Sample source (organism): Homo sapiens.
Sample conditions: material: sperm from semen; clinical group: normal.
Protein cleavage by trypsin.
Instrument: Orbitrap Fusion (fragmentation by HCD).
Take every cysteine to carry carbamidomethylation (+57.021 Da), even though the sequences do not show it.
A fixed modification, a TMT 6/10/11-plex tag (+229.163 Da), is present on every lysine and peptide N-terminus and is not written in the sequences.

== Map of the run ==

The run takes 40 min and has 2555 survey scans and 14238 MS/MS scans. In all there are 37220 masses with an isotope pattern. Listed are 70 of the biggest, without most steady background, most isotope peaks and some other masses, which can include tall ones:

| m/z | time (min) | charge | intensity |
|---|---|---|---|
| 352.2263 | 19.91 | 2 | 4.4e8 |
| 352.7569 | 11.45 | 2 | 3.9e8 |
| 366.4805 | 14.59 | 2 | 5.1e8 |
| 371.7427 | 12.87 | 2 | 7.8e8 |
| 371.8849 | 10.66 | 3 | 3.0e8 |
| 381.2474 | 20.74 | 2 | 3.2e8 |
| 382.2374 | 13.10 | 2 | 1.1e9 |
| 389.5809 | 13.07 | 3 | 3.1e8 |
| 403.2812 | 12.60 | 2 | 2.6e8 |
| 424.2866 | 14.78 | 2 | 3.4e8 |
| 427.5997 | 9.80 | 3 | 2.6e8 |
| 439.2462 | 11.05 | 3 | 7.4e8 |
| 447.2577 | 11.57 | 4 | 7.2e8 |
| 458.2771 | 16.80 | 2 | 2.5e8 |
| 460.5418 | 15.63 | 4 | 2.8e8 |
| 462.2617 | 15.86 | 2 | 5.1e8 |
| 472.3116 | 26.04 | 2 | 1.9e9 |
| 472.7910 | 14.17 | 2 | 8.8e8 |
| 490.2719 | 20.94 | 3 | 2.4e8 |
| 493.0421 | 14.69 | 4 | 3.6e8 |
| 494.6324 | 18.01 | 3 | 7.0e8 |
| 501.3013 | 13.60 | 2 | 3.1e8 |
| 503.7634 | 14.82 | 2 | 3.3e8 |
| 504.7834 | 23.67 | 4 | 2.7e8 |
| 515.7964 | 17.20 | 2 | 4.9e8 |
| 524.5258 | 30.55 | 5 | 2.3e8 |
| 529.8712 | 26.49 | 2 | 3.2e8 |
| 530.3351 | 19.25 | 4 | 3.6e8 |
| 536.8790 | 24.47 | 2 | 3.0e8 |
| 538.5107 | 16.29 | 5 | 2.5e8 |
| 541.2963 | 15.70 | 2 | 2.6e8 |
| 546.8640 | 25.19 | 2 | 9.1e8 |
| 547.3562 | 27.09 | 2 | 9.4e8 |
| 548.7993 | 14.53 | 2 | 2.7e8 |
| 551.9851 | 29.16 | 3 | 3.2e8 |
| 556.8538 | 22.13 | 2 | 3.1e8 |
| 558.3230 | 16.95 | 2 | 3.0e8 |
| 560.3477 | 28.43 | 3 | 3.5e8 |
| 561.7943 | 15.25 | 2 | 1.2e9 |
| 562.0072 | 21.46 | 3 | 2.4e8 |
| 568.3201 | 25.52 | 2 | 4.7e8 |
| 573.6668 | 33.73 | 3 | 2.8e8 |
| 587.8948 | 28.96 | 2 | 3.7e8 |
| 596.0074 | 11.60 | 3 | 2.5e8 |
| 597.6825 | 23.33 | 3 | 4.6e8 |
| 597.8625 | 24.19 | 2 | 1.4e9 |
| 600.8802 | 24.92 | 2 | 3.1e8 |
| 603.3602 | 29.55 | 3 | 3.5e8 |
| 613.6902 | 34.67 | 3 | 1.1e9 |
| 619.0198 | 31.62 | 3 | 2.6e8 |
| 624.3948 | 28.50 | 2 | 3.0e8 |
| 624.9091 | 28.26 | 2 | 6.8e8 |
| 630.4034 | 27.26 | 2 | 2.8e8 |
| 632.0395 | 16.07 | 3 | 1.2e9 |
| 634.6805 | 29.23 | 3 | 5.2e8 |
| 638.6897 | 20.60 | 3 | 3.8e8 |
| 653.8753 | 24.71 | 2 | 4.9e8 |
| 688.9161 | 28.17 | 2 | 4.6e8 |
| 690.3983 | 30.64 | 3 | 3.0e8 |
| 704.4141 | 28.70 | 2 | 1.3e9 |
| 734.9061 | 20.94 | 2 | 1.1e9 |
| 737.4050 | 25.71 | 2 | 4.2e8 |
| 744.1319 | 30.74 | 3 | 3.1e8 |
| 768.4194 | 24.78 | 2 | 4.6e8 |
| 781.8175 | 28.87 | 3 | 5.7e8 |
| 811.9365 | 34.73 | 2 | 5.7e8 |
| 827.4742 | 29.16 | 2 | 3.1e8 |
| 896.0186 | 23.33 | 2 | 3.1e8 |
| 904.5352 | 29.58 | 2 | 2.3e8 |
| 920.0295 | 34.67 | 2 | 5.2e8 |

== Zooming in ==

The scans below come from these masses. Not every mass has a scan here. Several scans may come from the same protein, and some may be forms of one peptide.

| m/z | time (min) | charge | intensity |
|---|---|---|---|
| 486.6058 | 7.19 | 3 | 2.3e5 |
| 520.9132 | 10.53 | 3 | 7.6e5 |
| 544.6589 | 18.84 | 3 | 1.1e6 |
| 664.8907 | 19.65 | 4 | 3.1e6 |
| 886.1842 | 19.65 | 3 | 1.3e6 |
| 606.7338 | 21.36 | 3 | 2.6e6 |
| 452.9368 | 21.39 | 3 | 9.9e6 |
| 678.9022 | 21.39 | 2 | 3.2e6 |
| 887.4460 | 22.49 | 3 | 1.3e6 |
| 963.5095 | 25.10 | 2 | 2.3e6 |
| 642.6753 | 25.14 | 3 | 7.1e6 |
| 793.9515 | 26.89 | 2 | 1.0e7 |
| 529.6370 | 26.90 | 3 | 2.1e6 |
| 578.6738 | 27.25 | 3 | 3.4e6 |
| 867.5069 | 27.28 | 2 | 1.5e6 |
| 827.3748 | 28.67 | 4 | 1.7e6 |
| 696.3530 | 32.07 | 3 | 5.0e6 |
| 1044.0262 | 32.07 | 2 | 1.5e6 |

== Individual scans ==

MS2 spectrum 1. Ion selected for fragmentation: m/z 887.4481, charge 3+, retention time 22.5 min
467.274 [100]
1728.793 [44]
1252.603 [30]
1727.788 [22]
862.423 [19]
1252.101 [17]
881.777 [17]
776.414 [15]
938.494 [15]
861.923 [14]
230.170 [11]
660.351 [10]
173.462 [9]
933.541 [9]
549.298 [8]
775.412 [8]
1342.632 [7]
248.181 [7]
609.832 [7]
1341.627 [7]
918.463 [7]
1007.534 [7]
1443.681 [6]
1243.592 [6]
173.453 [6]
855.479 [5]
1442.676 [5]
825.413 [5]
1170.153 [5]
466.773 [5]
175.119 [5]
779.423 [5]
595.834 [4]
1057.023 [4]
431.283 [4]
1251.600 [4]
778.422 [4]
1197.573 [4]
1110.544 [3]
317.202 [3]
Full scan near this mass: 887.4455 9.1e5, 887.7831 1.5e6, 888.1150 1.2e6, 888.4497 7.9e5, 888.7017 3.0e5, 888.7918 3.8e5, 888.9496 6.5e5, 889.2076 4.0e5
Proposed peptides: {"SGSKDPGMTGSSGDIFESSSLR": "90%"}
Ion assignments:
467.274 [100] "b5^2"
1728.793 [44] "y17+i"
1252.603 [30] "unassigned"
1727.788 [22] "y17"
862.423 [19] "b14^2+i"
1252.101 [17] "unassigned"
881.777 [17] "precursor-NH3^3"
776.414 [15] "unassigned"
938.494 [15] "y8"
861.923 [14] "b14^2"
230.170 [11] "intact tag"
660.351 [10] "b9^2"
173.462 [9] "unassigned"
933.541 [9] "b5"
549.298 [8] "y5"
775.412 [8] "unassigned"
1342.632 [7] "y13+i"
248.181 [7] "unassigned"
609.832 [7] "b8^2"
1341.627 [7] "y13"
918.463 [7] "b15^2"
1007.534 [7] "unassigned"
1443.681 [6] "y14+i"
1243.592 [6] "unassigned"
173.453 [6] "unassigned"
855.479 [5] "unassigned"
1442.676 [5] "y14"
825.413 [5] "y7"
1170.153 [5] "unassigned"
466.773 [5] "unassigned"
175.119 [5] "y1"
779.423 [5] "unassigned"
595.834 [4] "unassigned"
1057.023 [4] "unassigned"
431.283 [4] "unassigned"
1251.600 [4] "unassigned"
778.422 [4] "unassigned"
1197.573 [4] "y11"
1110.544 [3] "y10"
317.202 [3] "b1"

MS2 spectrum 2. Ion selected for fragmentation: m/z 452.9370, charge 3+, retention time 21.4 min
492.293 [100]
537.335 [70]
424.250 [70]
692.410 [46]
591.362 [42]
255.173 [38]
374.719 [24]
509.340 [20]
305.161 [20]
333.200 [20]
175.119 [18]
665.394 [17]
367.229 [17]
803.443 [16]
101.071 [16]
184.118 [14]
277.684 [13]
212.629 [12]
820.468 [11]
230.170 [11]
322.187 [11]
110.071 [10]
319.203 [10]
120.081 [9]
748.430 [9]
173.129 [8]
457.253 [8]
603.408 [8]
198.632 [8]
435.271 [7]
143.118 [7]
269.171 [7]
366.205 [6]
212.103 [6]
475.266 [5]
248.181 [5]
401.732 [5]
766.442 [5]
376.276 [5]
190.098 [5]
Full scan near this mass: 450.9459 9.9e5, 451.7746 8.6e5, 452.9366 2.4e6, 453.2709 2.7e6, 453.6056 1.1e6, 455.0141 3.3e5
Proposed peptides: {"HGLQTVGIFR": "99%"}
Ion assignments:
492.293 [100] "y4"
537.335 [70] "b3"
424.250 [70] "b2"
692.410 [46] "y6"
591.362 [42] "y5"
255.173 [38] "unassigned"
374.719 [24] "b5-H2O^2"
509.340 [20] "a3"
305.161 [20] "y2-NH3"
333.200 [20] "b4^2"
175.119 [18] "y1"
665.394 [17] "b4"
367.229 [17] "b1"
803.443 [16] "y7-NH3"
101.071 [16] "imm(Q)"
184.118 [14] "b1^2"
277.684 [13] "unassigned"
212.629 [12] "b2^2"
820.468 [11] "y7"
230.170 [11] "intact tag"
322.187 [11] "y2"
110.071 [10] "imm(H)"
319.203 [10] "unassigned"
120.081 [9] "imm(F)"
748.430 [9] "b5-H2O"
173.129 [8] "unassigned"
457.253 [8] "unassigned"
603.408 [8] "unassigned"
198.632 [8] "unassigned"
435.271 [7] "y3"
143.118 [7] "unassigned"
269.171 [7] "b3^2"
366.205 [6] "unassigned"
212.103 [6] "unassigned"
475.266 [5] "y4-NH3"
248.181 [5] "unassigned"
401.732 [5] "y7-H2O^2"
766.442 [5] "b5"
376.276 [5] "unassigned"
190.098 [5] "unassigned"

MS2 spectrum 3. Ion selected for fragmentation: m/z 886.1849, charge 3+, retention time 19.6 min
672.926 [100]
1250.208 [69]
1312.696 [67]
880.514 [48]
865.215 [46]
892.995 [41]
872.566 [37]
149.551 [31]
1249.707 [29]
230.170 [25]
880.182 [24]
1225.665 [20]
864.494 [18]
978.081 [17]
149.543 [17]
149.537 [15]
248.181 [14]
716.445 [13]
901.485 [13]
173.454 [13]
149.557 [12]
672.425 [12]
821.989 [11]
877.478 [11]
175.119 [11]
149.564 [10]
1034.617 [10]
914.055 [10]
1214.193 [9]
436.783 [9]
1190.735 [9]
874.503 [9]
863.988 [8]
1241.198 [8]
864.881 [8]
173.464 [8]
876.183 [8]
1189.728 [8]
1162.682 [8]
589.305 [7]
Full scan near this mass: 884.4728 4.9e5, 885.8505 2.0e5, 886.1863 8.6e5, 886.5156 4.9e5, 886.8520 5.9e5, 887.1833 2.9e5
Proposed peptides: {"VKADKDSPNLAQLQQASR": "99%"}
Ion assignments:
672.926 [100] "b6^2"
1250.208 [69] "unassigned"
1312.696 [67] "y12"
880.514 [48] "precursor-NH3^3"
865.215 [46] "unassigned"
892.995 [41] "y14^2"
872.566 [37] "b4"
149.551 [31] "unassigned"
1249.707 [29] "unassigned"
230.170 [25] "intact tag"
880.182 [24] "precursor-H2O^3"
1225.665 [20] "y11"
864.494 [18] "unassigned"
978.081 [17] "b12^2"
149.543 [17] "unassigned"
149.537 [15] "unassigned"
248.181 [14] "unassigned"
716.445 [13] "b7^2"
901.485 [13] "y8"
173.454 [13] "unassigned"
149.557 [12] "unassigned"
672.425 [12] "unassigned"
821.989 [11] "b9^2"
877.478 [11] "unassigned"
175.119 [11] "y1"
149.564 [10] "unassigned"
1034.617 [10] "b13^2"
914.055 [10] "b11^2"
1214.193 [9] "unassigned"
436.783 [9] "b4^2"
1190.735 [9] "unassigned"
874.503 [9] "unassigned"
863.988 [8] "unassigned"
1241.198 [8] "unassigned"
864.881 [8] "unassigned"
173.464 [8] "unassigned"
876.183 [8] "unassigned"
1189.728 [8] "unassigned"
1162.682 [8] "b15^2"
589.305 [7] "y5"

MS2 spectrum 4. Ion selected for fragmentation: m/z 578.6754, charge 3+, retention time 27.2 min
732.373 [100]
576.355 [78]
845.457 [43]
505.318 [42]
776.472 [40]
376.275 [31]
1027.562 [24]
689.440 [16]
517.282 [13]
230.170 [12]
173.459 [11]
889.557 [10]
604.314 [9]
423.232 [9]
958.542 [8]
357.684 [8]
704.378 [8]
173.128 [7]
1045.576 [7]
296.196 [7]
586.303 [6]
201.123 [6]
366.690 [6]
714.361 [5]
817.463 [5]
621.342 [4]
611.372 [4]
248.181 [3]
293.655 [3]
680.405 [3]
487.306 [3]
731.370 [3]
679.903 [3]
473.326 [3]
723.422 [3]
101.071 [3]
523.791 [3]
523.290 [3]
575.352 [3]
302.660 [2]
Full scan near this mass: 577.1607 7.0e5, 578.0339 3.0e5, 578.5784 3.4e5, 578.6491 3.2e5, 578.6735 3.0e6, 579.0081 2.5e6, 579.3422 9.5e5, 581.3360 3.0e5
Proposed peptides: {"ASESQILSIAEK": "99%"}
Ion assignments:
732.373 [100] "b5"
576.355 [78] "y3"
845.457 [43] "b6"
505.318 [42] "y2"
776.472 [40] "y5"
376.275 [31] "y1"
1027.562 [24] "b8-H2O"
689.440 [16] "y4"
517.282 [13] "b3"
230.170 [12] "intact tag"
173.459 [11] "unassigned"
889.557 [10] "y6"
604.314 [9] "b4"
423.232 [9] "unassigned"
958.542 [8] "b7"
357.684 [8] "unassigned"
704.378 [8] "a5"
173.128 [7] "int(LS-CO)"
1045.576 [7] "b8"
296.196 [7] "unassigned"
586.303 [6] "b4-H2O"
201.123 [6] "int(LS)"
366.690 [6] "unassigned"
714.361 [5] "b5-H2O"
817.463 [5] "a6"
621.342 [4] "unassigned"
611.372 [4] "unassigned"
248.181 [3] "unassigned"
293.655 [3] "unassigned"
680.405 [3] "unassigned"
487.306 [3] "y2-H2O"
731.370 [3] "unassigned"
679.903 [3] "unassigned"
473.326 [3] "unassigned"
723.422 [3] "unassigned"
101.071 [3] "imm(Q)"
523.791 [3] "unassigned"
523.290 [3] "unassigned"
575.352 [3] "unassigned"
302.660 [2] "unassigned"

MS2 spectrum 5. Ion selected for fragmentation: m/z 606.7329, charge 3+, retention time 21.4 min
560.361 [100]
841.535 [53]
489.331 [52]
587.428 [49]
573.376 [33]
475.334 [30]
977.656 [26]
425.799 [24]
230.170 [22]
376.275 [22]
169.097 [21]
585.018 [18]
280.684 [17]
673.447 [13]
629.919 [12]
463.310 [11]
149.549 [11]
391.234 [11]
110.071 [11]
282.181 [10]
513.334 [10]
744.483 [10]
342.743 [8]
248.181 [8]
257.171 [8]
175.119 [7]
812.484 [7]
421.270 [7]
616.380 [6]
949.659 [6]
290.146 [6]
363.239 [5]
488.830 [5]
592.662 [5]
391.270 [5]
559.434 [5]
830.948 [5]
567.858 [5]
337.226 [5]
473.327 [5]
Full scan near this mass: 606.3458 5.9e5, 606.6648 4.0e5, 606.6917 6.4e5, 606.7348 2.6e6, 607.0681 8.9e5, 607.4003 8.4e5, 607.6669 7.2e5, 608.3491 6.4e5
Proposed peptides: {"KPPPVPALPSK": "99%"}
Ion assignments:
560.361 [100] "y3"
841.535 [53] "y6"
489.331 [52] "b5^2"
587.428 [49] "b1"
573.376 [33] "b7^2"
475.334 [30] "unassigned"
977.656 [26] "b5"
425.799 [24] "unassigned"
230.170 [22] "intact tag"
376.275 [22] "y1"
169.097 [21] "int(PA)"
585.018 [18] "unassigned"
280.684 [17] "y3^2"
673.447 [13] "y4"
629.919 [12] "b8^2"
463.310 [11] "y2"
149.549 [11] "unassigned"
391.234 [11] "int(PPPV)"
110.071 [11] "unassigned"
282.181 [10] "int(PAL)"
513.334 [10] "unassigned"
744.483 [10] "y5"
342.743 [8] "b2^2"
248.181 [8] "unassigned"
257.171 [8] "unassigned"
175.119 [7] "unassigned"
812.484 [7] "unassigned"
421.270 [7] "y6^2"
616.380 [6] "y10^2"
949.659 [6] "a5"
290.146 [6] "unassigned"
363.239 [5] "unassigned"
488.830 [5] "unassigned"
592.662 [5] "unassigned"
391.270 [5] "b3^2"
559.434 [5] "a1"
830.948 [5] "unassigned"
567.858 [5] "y9^2"
337.226 [5] "y4^2"
473.327 [5] "unassigned"

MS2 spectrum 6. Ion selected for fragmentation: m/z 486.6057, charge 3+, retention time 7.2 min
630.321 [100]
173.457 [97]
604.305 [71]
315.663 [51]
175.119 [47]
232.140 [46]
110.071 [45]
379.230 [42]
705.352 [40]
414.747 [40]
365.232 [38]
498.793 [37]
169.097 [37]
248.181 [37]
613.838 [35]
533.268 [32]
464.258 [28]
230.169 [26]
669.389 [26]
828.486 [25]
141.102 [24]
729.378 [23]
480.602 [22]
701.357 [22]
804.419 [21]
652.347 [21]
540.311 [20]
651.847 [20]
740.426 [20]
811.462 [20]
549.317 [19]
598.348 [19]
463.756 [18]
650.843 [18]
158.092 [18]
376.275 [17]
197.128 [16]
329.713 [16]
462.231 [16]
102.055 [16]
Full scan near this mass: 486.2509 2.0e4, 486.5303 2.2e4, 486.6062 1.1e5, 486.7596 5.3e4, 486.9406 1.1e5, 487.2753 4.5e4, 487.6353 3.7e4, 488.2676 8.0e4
Proposed peptides: {"RTQAAAPATEGR": "99%"}
Ion assignments:
630.321 [100] "y6"
173.457 [97] "unassigned"
604.305 [71] "unassigned"
315.663 [51] "y6^2"
175.119 [47] "y1"
232.140 [46] "y2"
110.071 [45] "unassigned"
379.230 [42] "b5^2"
705.352 [40] "unassigned"
414.747 [40] "b6^2"
365.232 [38] "unassigned"
498.793 [37] "b8^2"
169.097 [37] "int(AP)"
248.181 [37] "unassigned"
613.838 [35] "b10^2"
533.268 [32] "y5"
464.258 [28] "unassigned"
230.169 [26] "intact tag"
669.389 [26] "b4-NH3"
828.486 [25] "b6"
141.102 [24] "int(AP-CO)"
729.378 [23] "unassigned"
480.602 [22] "precursor-H2O^3"
701.357 [22] "y7"
804.419 [21] "unassigned"
652.347 [21] "unassigned"
540.311 [20] "b9-H2O^2"
651.847 [20] "unassigned"
740.426 [20] "b5-NH3"
811.462 [20] "b6-NH3"
549.317 [19] "b9^2"
598.348 [19] "b3-NH3"
463.756 [18] "unassigned"
650.843 [18] "unassigned"
158.092 [18] "y1-NH3"
376.275 [17] "unassigned"
197.128 [16] "unassigned"
329.713 [16] "unassigned"
462.231 [16] "y4"
102.055 [16] "imm(E)"

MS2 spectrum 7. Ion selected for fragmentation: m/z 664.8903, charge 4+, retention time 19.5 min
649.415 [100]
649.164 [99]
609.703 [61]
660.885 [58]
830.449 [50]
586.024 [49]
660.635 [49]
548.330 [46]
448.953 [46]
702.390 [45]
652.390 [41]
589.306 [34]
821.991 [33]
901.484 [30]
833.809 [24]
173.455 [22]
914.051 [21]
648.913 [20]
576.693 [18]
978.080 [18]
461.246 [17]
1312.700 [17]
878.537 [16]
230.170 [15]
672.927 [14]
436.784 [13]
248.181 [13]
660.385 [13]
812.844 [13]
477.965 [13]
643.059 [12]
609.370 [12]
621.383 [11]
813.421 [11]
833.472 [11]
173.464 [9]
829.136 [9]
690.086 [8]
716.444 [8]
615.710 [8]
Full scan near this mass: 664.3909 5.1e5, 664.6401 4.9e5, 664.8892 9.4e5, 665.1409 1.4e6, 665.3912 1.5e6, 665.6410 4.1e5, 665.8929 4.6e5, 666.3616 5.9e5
The same neutral mass as scan 3, in a different charge state and at about the same time. Recurring here: that scan's b6^2, b7^2, b9^2, b11^2, b12^2, y5, y8 and y12.
Proposed peptides: {"VKADKDSPNLAQLQQASR": "99%"}
Ion assignments:
649.415 [100] "unassigned"
649.164 [99] "unassigned"
609.703 [61] "b11^3"
660.885 [58] "precursor-NH3^4+i"
830.449 [50] "y7"
586.024 [49] "b10^3"
660.635 [49] "precursor-NH3^4"
548.330 [46] "b9^3"
448.953 [46] "b6^3"
702.390 [45] "y6"
652.390 [41] "b12^3"
589.306 [34] "y5"
821.991 [33] "b9^2"
901.484 [30] "y8"
833.809 [24] "unassigned"
173.455 [22] "unassigned"
914.051 [21] "b11^2"
648.913 [20] "unassigned"
576.693 [18] "unassigned"
978.080 [18] "b12^2"
461.246 [17] "y4"
1312.700 [17] "y12"
878.537 [16] "b10^2"
230.170 [15] "intact tag"
672.927 [14] "b6^2"
436.784 [13] "b4^2"
248.181 [13] "unassigned"
660.385 [13] "precursor-H2O^4"
812.844 [13] "unassigned"
477.965 [13] "b7^3"
643.059 [12] "unassigned"
609.370 [12] "unassigned"
621.383 [11] "unassigned"
813.421 [11] "y7-NH3"
833.472 [11] "unassigned"
173.464 [9] "unassigned"
829.136 [9] "unassigned"
690.086 [8] "b13^3"
716.444 [8] "b7^2"
615.710 [8] "unassigned"

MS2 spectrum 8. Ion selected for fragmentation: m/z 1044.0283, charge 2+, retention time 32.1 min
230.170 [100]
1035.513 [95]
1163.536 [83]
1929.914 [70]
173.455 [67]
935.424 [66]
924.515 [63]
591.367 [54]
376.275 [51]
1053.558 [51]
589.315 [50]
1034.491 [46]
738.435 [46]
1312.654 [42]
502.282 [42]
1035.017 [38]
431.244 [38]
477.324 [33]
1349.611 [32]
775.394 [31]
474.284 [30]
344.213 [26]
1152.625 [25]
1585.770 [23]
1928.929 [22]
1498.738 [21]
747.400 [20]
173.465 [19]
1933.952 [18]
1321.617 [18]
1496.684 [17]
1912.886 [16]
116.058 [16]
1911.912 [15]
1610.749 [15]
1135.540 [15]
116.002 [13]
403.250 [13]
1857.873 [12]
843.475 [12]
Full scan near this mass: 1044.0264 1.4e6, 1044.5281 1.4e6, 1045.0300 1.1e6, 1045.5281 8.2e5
Proposed peptides: {"NSASWCVEWFNTK": "99%"}
Ion assignments:
230.170 [100] "intact tag"
1035.513 [95] "precursor-NH3^2"
1163.536 [83] "b8"
1929.914 [70] "unassigned"
173.455 [67] "unassigned"
935.424 [66] "b6"
924.515 [63] "y5"
591.367 [54] "y3"
376.275 [51] "y1"
1053.558 [51] "y6"
589.315 [50] "b4"
1034.491 [46] "b7"
738.435 [46] "y4"
1312.654 [42] "y8"
502.282 [42] "b3"
1035.017 [38] "precursor-H2O^2"
431.244 [38] "b2"
477.324 [33] "y2"
1349.611 [32] "b9"
775.394 [31] "b5"
474.284 [30] "a3"
344.213 [26] "b1"
1152.625 [25] "y7"
1585.770 [23] "y10"
1928.929 [22] "unassigned"
1498.738 [21] "y9"
747.400 [20] "a5"
173.465 [19] "unassigned"
1933.952 [18] "unassigned"
1321.617 [18] "a9"
1496.684 [17] "b10"
1912.886 [16] "unassigned"
116.058 [16] "unassigned"
1911.912 [15] "unassigned"
1610.749 [15] "unassigned"
1135.540 [15] "a8"
116.002 [13] "unassigned"
403.250 [13] "a2"
1857.873 [12] "unassigned"
843.475 [12] "unassigned"

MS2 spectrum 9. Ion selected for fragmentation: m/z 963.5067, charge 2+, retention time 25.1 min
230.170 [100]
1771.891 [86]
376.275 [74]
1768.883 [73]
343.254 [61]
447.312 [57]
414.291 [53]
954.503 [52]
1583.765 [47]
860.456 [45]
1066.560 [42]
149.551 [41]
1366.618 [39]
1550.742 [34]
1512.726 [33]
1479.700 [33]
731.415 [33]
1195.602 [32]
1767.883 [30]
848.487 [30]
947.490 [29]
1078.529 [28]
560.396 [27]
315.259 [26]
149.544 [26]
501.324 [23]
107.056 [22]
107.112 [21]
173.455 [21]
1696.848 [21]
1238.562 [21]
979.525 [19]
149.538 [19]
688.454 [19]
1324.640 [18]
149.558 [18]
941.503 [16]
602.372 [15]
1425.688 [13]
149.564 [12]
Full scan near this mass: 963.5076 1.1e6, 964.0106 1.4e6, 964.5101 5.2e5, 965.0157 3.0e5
Proposed peptides: {"LASTEESMCQLAK": "99%"}
Ion assignments:
230.170 [100] "intact tag"
1771.891 [86] "unassigned"
376.275 [74] "y1"
1768.883 [73] "unassigned"
343.254 [61] "b1"
447.312 [57] "y2"
414.291 [53] "b2"
954.503 [52] "precursor-H2O^2"
1583.765 [47] "y12"
860.456 [45] "b6"
1066.560 [42] "y7"
149.551 [41] "unassigned"
1366.618 [39] "b10"
1550.742 [34] "b12"
1512.726 [33] "y11"
1479.700 [33] "b11"
731.415 [33] "b5"
1195.602 [32] "y8"
1767.883 [30] "unassigned"
848.487 [30] "y5"
947.490 [29] "b7"
1078.529 [28] "b8"
560.396 [27] "y3"
315.259 [26] "a1"
149.544 [26] "unassigned"
501.324 [23] "b3"
107.056 [22] "unassigned"
107.112 [21] "unassigned"
173.455 [21] "unassigned"
1696.848 [21] "unassigned"
1238.562 [21] "b9"
979.525 [19] "y6"
149.538 [19] "unassigned"
688.454 [19] "y4"
1324.640 [18] "y9"
149.558 [18] "unassigned"
941.503 [16] "unassigned"
602.372 [15] "b4"
1425.688 [13] "y10"
149.564 [12] "unassigned"

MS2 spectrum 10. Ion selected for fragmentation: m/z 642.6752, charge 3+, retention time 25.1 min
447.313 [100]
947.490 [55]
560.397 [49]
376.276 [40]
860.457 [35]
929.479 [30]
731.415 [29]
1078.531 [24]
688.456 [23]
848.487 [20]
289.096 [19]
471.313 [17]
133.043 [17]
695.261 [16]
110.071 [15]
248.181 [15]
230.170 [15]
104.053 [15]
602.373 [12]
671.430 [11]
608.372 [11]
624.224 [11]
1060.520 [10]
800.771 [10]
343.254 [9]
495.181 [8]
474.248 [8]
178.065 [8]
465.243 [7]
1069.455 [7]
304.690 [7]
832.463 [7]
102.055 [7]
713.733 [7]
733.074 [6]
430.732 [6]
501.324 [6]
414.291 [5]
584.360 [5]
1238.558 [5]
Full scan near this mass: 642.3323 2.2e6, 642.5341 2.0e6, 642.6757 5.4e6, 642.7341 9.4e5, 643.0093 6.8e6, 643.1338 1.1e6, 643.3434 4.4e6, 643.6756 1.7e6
Same neutral mass as scan 9, in a different charge state and at about the same time. Shared peaks include scan 9's b7, b8, b9, y1, y2, y3, y4 and y5.
Proposed peptides: {"LASTEESMCQLAK": "99%"}
Ion assignments:
447.313 [100] "y2"
947.490 [55] "b7"
560.397 [49] "y3"
376.276 [40] "y1"
860.457 [35] "b6"
929.479 [30] "b7-H2O"
731.415 [29] "b5"
1078.531 [24] "b8"
688.456 [23] "y4"
848.487 [20] "y5"
289.096 [19] "int(CQ)"
471.313 [17] "unassigned"
133.043 [17] "imm(C(cam))"
695.261 [16] "unassigned"
110.071 [15] "unassigned"
248.181 [15] "unassigned"
230.170 [15] "intact tag"
104.053 [15] "imm(M)"
602.373 [12] "b4"
671.430 [11] "y4-NH3"
608.372 [11] "unassigned"
624.224 [11] "unassigned"
1060.520 [10] "b8-H2O"
800.771 [10] "unassigned"
343.254 [9] "b1"
495.181 [8] "unassigned"
474.248 [8] "unassigned"
178.065 [8] "unassigned"
465.243 [7] "unassigned"
1069.455 [7] "unassigned"
304.690 [7] "unassigned"
832.463 [7] "a6"
102.055 [7] "imm(E)"
713.733 [7] "unassigned"
733.074 [6] "unassigned"
430.732 [6] "unassigned"
501.324 [6] "b3"
414.291 [5] "b2"
584.360 [5] "b4-H2O"
1238.558 [5] "b9"

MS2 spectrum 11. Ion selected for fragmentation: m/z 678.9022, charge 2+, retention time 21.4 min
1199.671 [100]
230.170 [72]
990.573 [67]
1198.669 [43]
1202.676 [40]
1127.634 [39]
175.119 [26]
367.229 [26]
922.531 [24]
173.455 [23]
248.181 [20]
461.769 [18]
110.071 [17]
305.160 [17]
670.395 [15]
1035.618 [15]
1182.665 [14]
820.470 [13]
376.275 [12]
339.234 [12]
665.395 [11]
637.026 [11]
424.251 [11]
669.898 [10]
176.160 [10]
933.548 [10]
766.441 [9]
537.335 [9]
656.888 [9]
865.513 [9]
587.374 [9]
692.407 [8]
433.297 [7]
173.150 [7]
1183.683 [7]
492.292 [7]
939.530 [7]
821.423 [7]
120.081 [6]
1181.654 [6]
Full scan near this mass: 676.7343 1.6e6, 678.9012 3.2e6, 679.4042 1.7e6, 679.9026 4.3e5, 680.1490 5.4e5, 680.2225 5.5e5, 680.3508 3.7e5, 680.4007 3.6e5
Same neutral mass as scan 2, at another charge and at about the same time. Recurring here: that scan's b2, b3, b4, b5, y1, y4, y6 and y7.
Proposed peptides: {"HGLQTVGIFR": "99%"}
Ion assignments:
1199.671 [100] "unassigned"
230.170 [72] "intact tag"
990.573 [67] "y9"
1198.669 [43] "unassigned"
1202.676 [40] "unassigned"
1127.634 [39] "unassigned"
175.119 [26] "y1"
367.229 [26] "b1"
922.531 [24] "b7"
173.455 [23] "unassigned"
248.181 [20] "unassigned"
461.769 [18] "b7^2"
110.071 [17] "imm(H)"
305.160 [17] "y2-NH3"
670.395 [15] "precursor-NH3^2"
1035.618 [15] "b8"
1182.665 [14] "unassigned"
820.470 [13] "y7"
376.275 [12] "unassigned"
339.234 [12] "a1"
665.395 [11] "b4"
637.026 [11] "unassigned"
424.251 [11] "b2"
669.898 [10] "precursor-H2O^2"
176.160 [10] "unassigned"
933.548 [10] "y8"
766.441 [9] "b5"
537.335 [9] "b3"
656.888 [9] "unassigned"
865.513 [9] "b6"
587.374 [9] "unassigned"
692.407 [8] "y6"
433.297 [7] "unassigned"
173.150 [7] "unassigned"
1183.683 [7] "unassigned"
492.292 [7] "y4"
939.530 [7] "unassigned"
821.423 [7] "unassigned"
120.081 [6] "imm(F)"
1181.654 [6] "unassigned"

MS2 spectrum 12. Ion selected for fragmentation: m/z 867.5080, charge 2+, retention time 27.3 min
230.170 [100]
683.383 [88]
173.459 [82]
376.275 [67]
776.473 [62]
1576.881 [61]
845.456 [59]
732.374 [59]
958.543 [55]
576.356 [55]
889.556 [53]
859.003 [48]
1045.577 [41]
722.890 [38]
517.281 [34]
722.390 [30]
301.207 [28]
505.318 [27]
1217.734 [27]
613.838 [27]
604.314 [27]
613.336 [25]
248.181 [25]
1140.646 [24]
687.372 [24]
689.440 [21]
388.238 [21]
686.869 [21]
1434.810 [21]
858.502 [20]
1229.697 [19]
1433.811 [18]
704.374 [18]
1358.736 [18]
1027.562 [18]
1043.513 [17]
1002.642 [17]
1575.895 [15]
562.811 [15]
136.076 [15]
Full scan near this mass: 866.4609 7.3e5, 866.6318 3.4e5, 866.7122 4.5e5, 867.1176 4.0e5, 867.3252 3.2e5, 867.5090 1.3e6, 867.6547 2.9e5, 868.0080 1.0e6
Same neutral mass as scan 4, in a different charge state and at about the same time. The peaks in common include scan 4's b7, b8, y1, y2, y3, y4, y5 and y6.
Proposed peptides: {"ASESQILSIAEK": "99%"}
Ion assignments:
230.170 [100] "intact tag"
683.383 [88] "unassigned"
173.459 [82] "unassigned"
376.275 [67] "y1"
776.473 [62] "y5"
1576.881 [61] "unassigned"
845.456 [59] "b6"
732.374 [59] "b5"
958.543 [55] "b7"
576.356 [55] "y3"
889.556 [53] "y6"
859.003 [48] "precursor-NH3^2"
1045.577 [41] "b8"
722.890 [38] "unassigned"
517.281 [34] "b3"
722.390 [30] "unassigned"
301.207 [28] "b1"
505.318 [27] "y2"
1217.734 [27] "y9"
613.838 [27] "unassigned"
604.314 [27] "b4"
613.336 [25] "unassigned"
248.181 [25] "unassigned"
1140.646 [24] "b9-H2O"
687.372 [24] "unassigned"
689.440 [21] "y4"
388.238 [21] "b2"
686.869 [21] "unassigned"
1434.810 [21] "y11+i"
858.502 [20] "precursor-H2O^2"
1229.697 [19] "b10"
1433.811 [18] "y11"
704.374 [18] "a5"
1358.736 [18] "b11"
1027.562 [18] "b8-H2O"
1043.513 [17] "unassigned"
1002.642 [17] "y7"
1575.895 [15] "unassigned"
562.811 [15] "unassigned"
136.076 [15] "unassigned"

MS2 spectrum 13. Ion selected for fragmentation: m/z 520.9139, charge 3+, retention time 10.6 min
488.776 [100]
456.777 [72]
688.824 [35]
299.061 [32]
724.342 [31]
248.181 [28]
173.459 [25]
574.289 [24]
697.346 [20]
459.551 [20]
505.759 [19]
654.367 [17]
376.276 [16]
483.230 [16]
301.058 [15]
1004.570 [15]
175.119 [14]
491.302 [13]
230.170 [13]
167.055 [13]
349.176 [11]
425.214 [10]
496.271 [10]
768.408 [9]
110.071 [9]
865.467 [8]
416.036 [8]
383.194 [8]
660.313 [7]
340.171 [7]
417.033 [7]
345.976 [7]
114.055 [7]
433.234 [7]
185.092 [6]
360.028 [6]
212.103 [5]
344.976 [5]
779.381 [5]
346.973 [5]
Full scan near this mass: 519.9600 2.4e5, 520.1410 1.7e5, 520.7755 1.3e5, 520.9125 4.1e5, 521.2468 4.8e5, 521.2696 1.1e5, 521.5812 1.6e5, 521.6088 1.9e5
Proposed peptides: unidentified

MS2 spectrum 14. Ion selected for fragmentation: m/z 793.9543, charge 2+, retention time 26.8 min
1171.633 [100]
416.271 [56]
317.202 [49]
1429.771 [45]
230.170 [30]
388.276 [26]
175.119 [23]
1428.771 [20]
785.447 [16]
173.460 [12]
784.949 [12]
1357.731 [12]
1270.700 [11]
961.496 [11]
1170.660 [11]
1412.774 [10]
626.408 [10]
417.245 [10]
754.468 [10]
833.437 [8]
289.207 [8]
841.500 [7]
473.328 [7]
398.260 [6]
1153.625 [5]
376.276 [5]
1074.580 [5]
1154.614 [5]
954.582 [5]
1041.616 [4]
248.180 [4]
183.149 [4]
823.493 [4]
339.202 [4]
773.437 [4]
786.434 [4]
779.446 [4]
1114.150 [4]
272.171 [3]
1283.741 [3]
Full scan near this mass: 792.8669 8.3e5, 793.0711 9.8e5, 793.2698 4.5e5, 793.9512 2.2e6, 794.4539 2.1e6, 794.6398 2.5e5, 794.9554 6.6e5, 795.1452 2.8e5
Proposed peptides: {"SVPIQSLSELER": "99%"}
Ion assignments:
1171.633 [100] "y10"
416.271 [56] "b2"
317.202 [49] "b1"
1429.771 [45] "unassigned"
230.170 [30] "intact tag"
388.276 [26] "a2"
175.119 [23] "y1"
1428.771 [20] "unassigned"
785.447 [16] "precursor-H2O^2+i"
173.460 [12] "unassigned"
784.949 [12] "precursor-H2O^2"
1357.731 [12] "unassigned"
1270.700 [11] "y11"
961.496 [11] "y8"
1170.660 [11] "b9"
1412.774 [10] "b11"
626.408 [10] "b4"
417.245 [10] "y3"
754.468 [10] "b5"
833.437 [8] "y7"
289.207 [8] "a1"
841.500 [7] "b6"
473.328 [7] "unassigned"
398.260 [6] "b2-H2O"
1153.625 [5] "b9-NH3"
376.276 [5] "unassigned"
1074.580 [5] "y9"
1154.614 [5] "y10-NH3"
954.582 [5] "b7"
1041.616 [4] "b8"
248.180 [4] "unassigned"
183.149 [4] "unassigned"
823.493 [4] "b6-H2O"
339.202 [4] "int(PIQ)"
773.437 [4] "unassigned"
786.434 [4] "unassigned"
779.446 [4] "unassigned"
1114.150 [4] "unassigned"
272.171 [3] "unassigned"
1283.741 [3] "b10"

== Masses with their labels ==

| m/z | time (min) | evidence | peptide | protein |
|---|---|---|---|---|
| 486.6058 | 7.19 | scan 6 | RTQAAAPATEGR | ARHGAP6 |
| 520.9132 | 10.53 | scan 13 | unknown | - |
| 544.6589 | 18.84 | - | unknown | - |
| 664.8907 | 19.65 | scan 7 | VKADKDSPNLAQLQQASR | HIP1 |
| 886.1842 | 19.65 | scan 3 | VKADKDSPNLAQLQQASR | HIP1 |
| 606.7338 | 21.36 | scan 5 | KPPPVPALPSK | TRIM25 |
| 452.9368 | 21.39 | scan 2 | HGLQTVGIFR | ARHGAP6 |
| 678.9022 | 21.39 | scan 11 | HGLQTVGIFR | ARHGAP6 |
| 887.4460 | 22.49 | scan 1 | SGSKDPGMTGSSGDIFESSSLR | ARHGAP6 |
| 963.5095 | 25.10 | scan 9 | LASTEESMCQLAK | HIP1 |
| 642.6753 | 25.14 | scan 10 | LASTEESMCQLAK | HIP1 |
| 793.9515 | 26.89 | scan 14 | SVPIQSLSELER | ARHGAP6 |
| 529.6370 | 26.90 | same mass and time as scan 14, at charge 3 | SVPIQSLSELER | ARHGAP6 |
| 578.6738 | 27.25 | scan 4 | ASESQILSIAEK | MIA3 |
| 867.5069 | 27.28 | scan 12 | ASESQILSIAEK | MIA3 |
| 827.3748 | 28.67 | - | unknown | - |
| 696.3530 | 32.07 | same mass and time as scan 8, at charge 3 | NSASWCVEWFNTK | TRIM25 |
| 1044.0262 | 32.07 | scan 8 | NSASWCVEWFNTK | TRIM25 |

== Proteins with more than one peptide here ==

- Scans 1, 2, 6, 11 and 14: 4 peptides of Rho GTPase-activating protein 6 (ARHGAP6, O43182). These scans cover residues 213-224, 424-433, 744-765 and 799-810 of its 974 residues.
- Scans 3, 7, 9 and 10: 2 peptides of Huntingtin-interacting protein 1 (HIP1, O00291). These scans cover residues 605-617 and 923-940 of its 1037 residues.
- Scans 5 and 8: 2 peptides of E3 ubiquitin/ISG15 ligase TRIM25 (TRIM25, Q14258). These scans cover residues 392-402 and 545-557 of its 630 residues.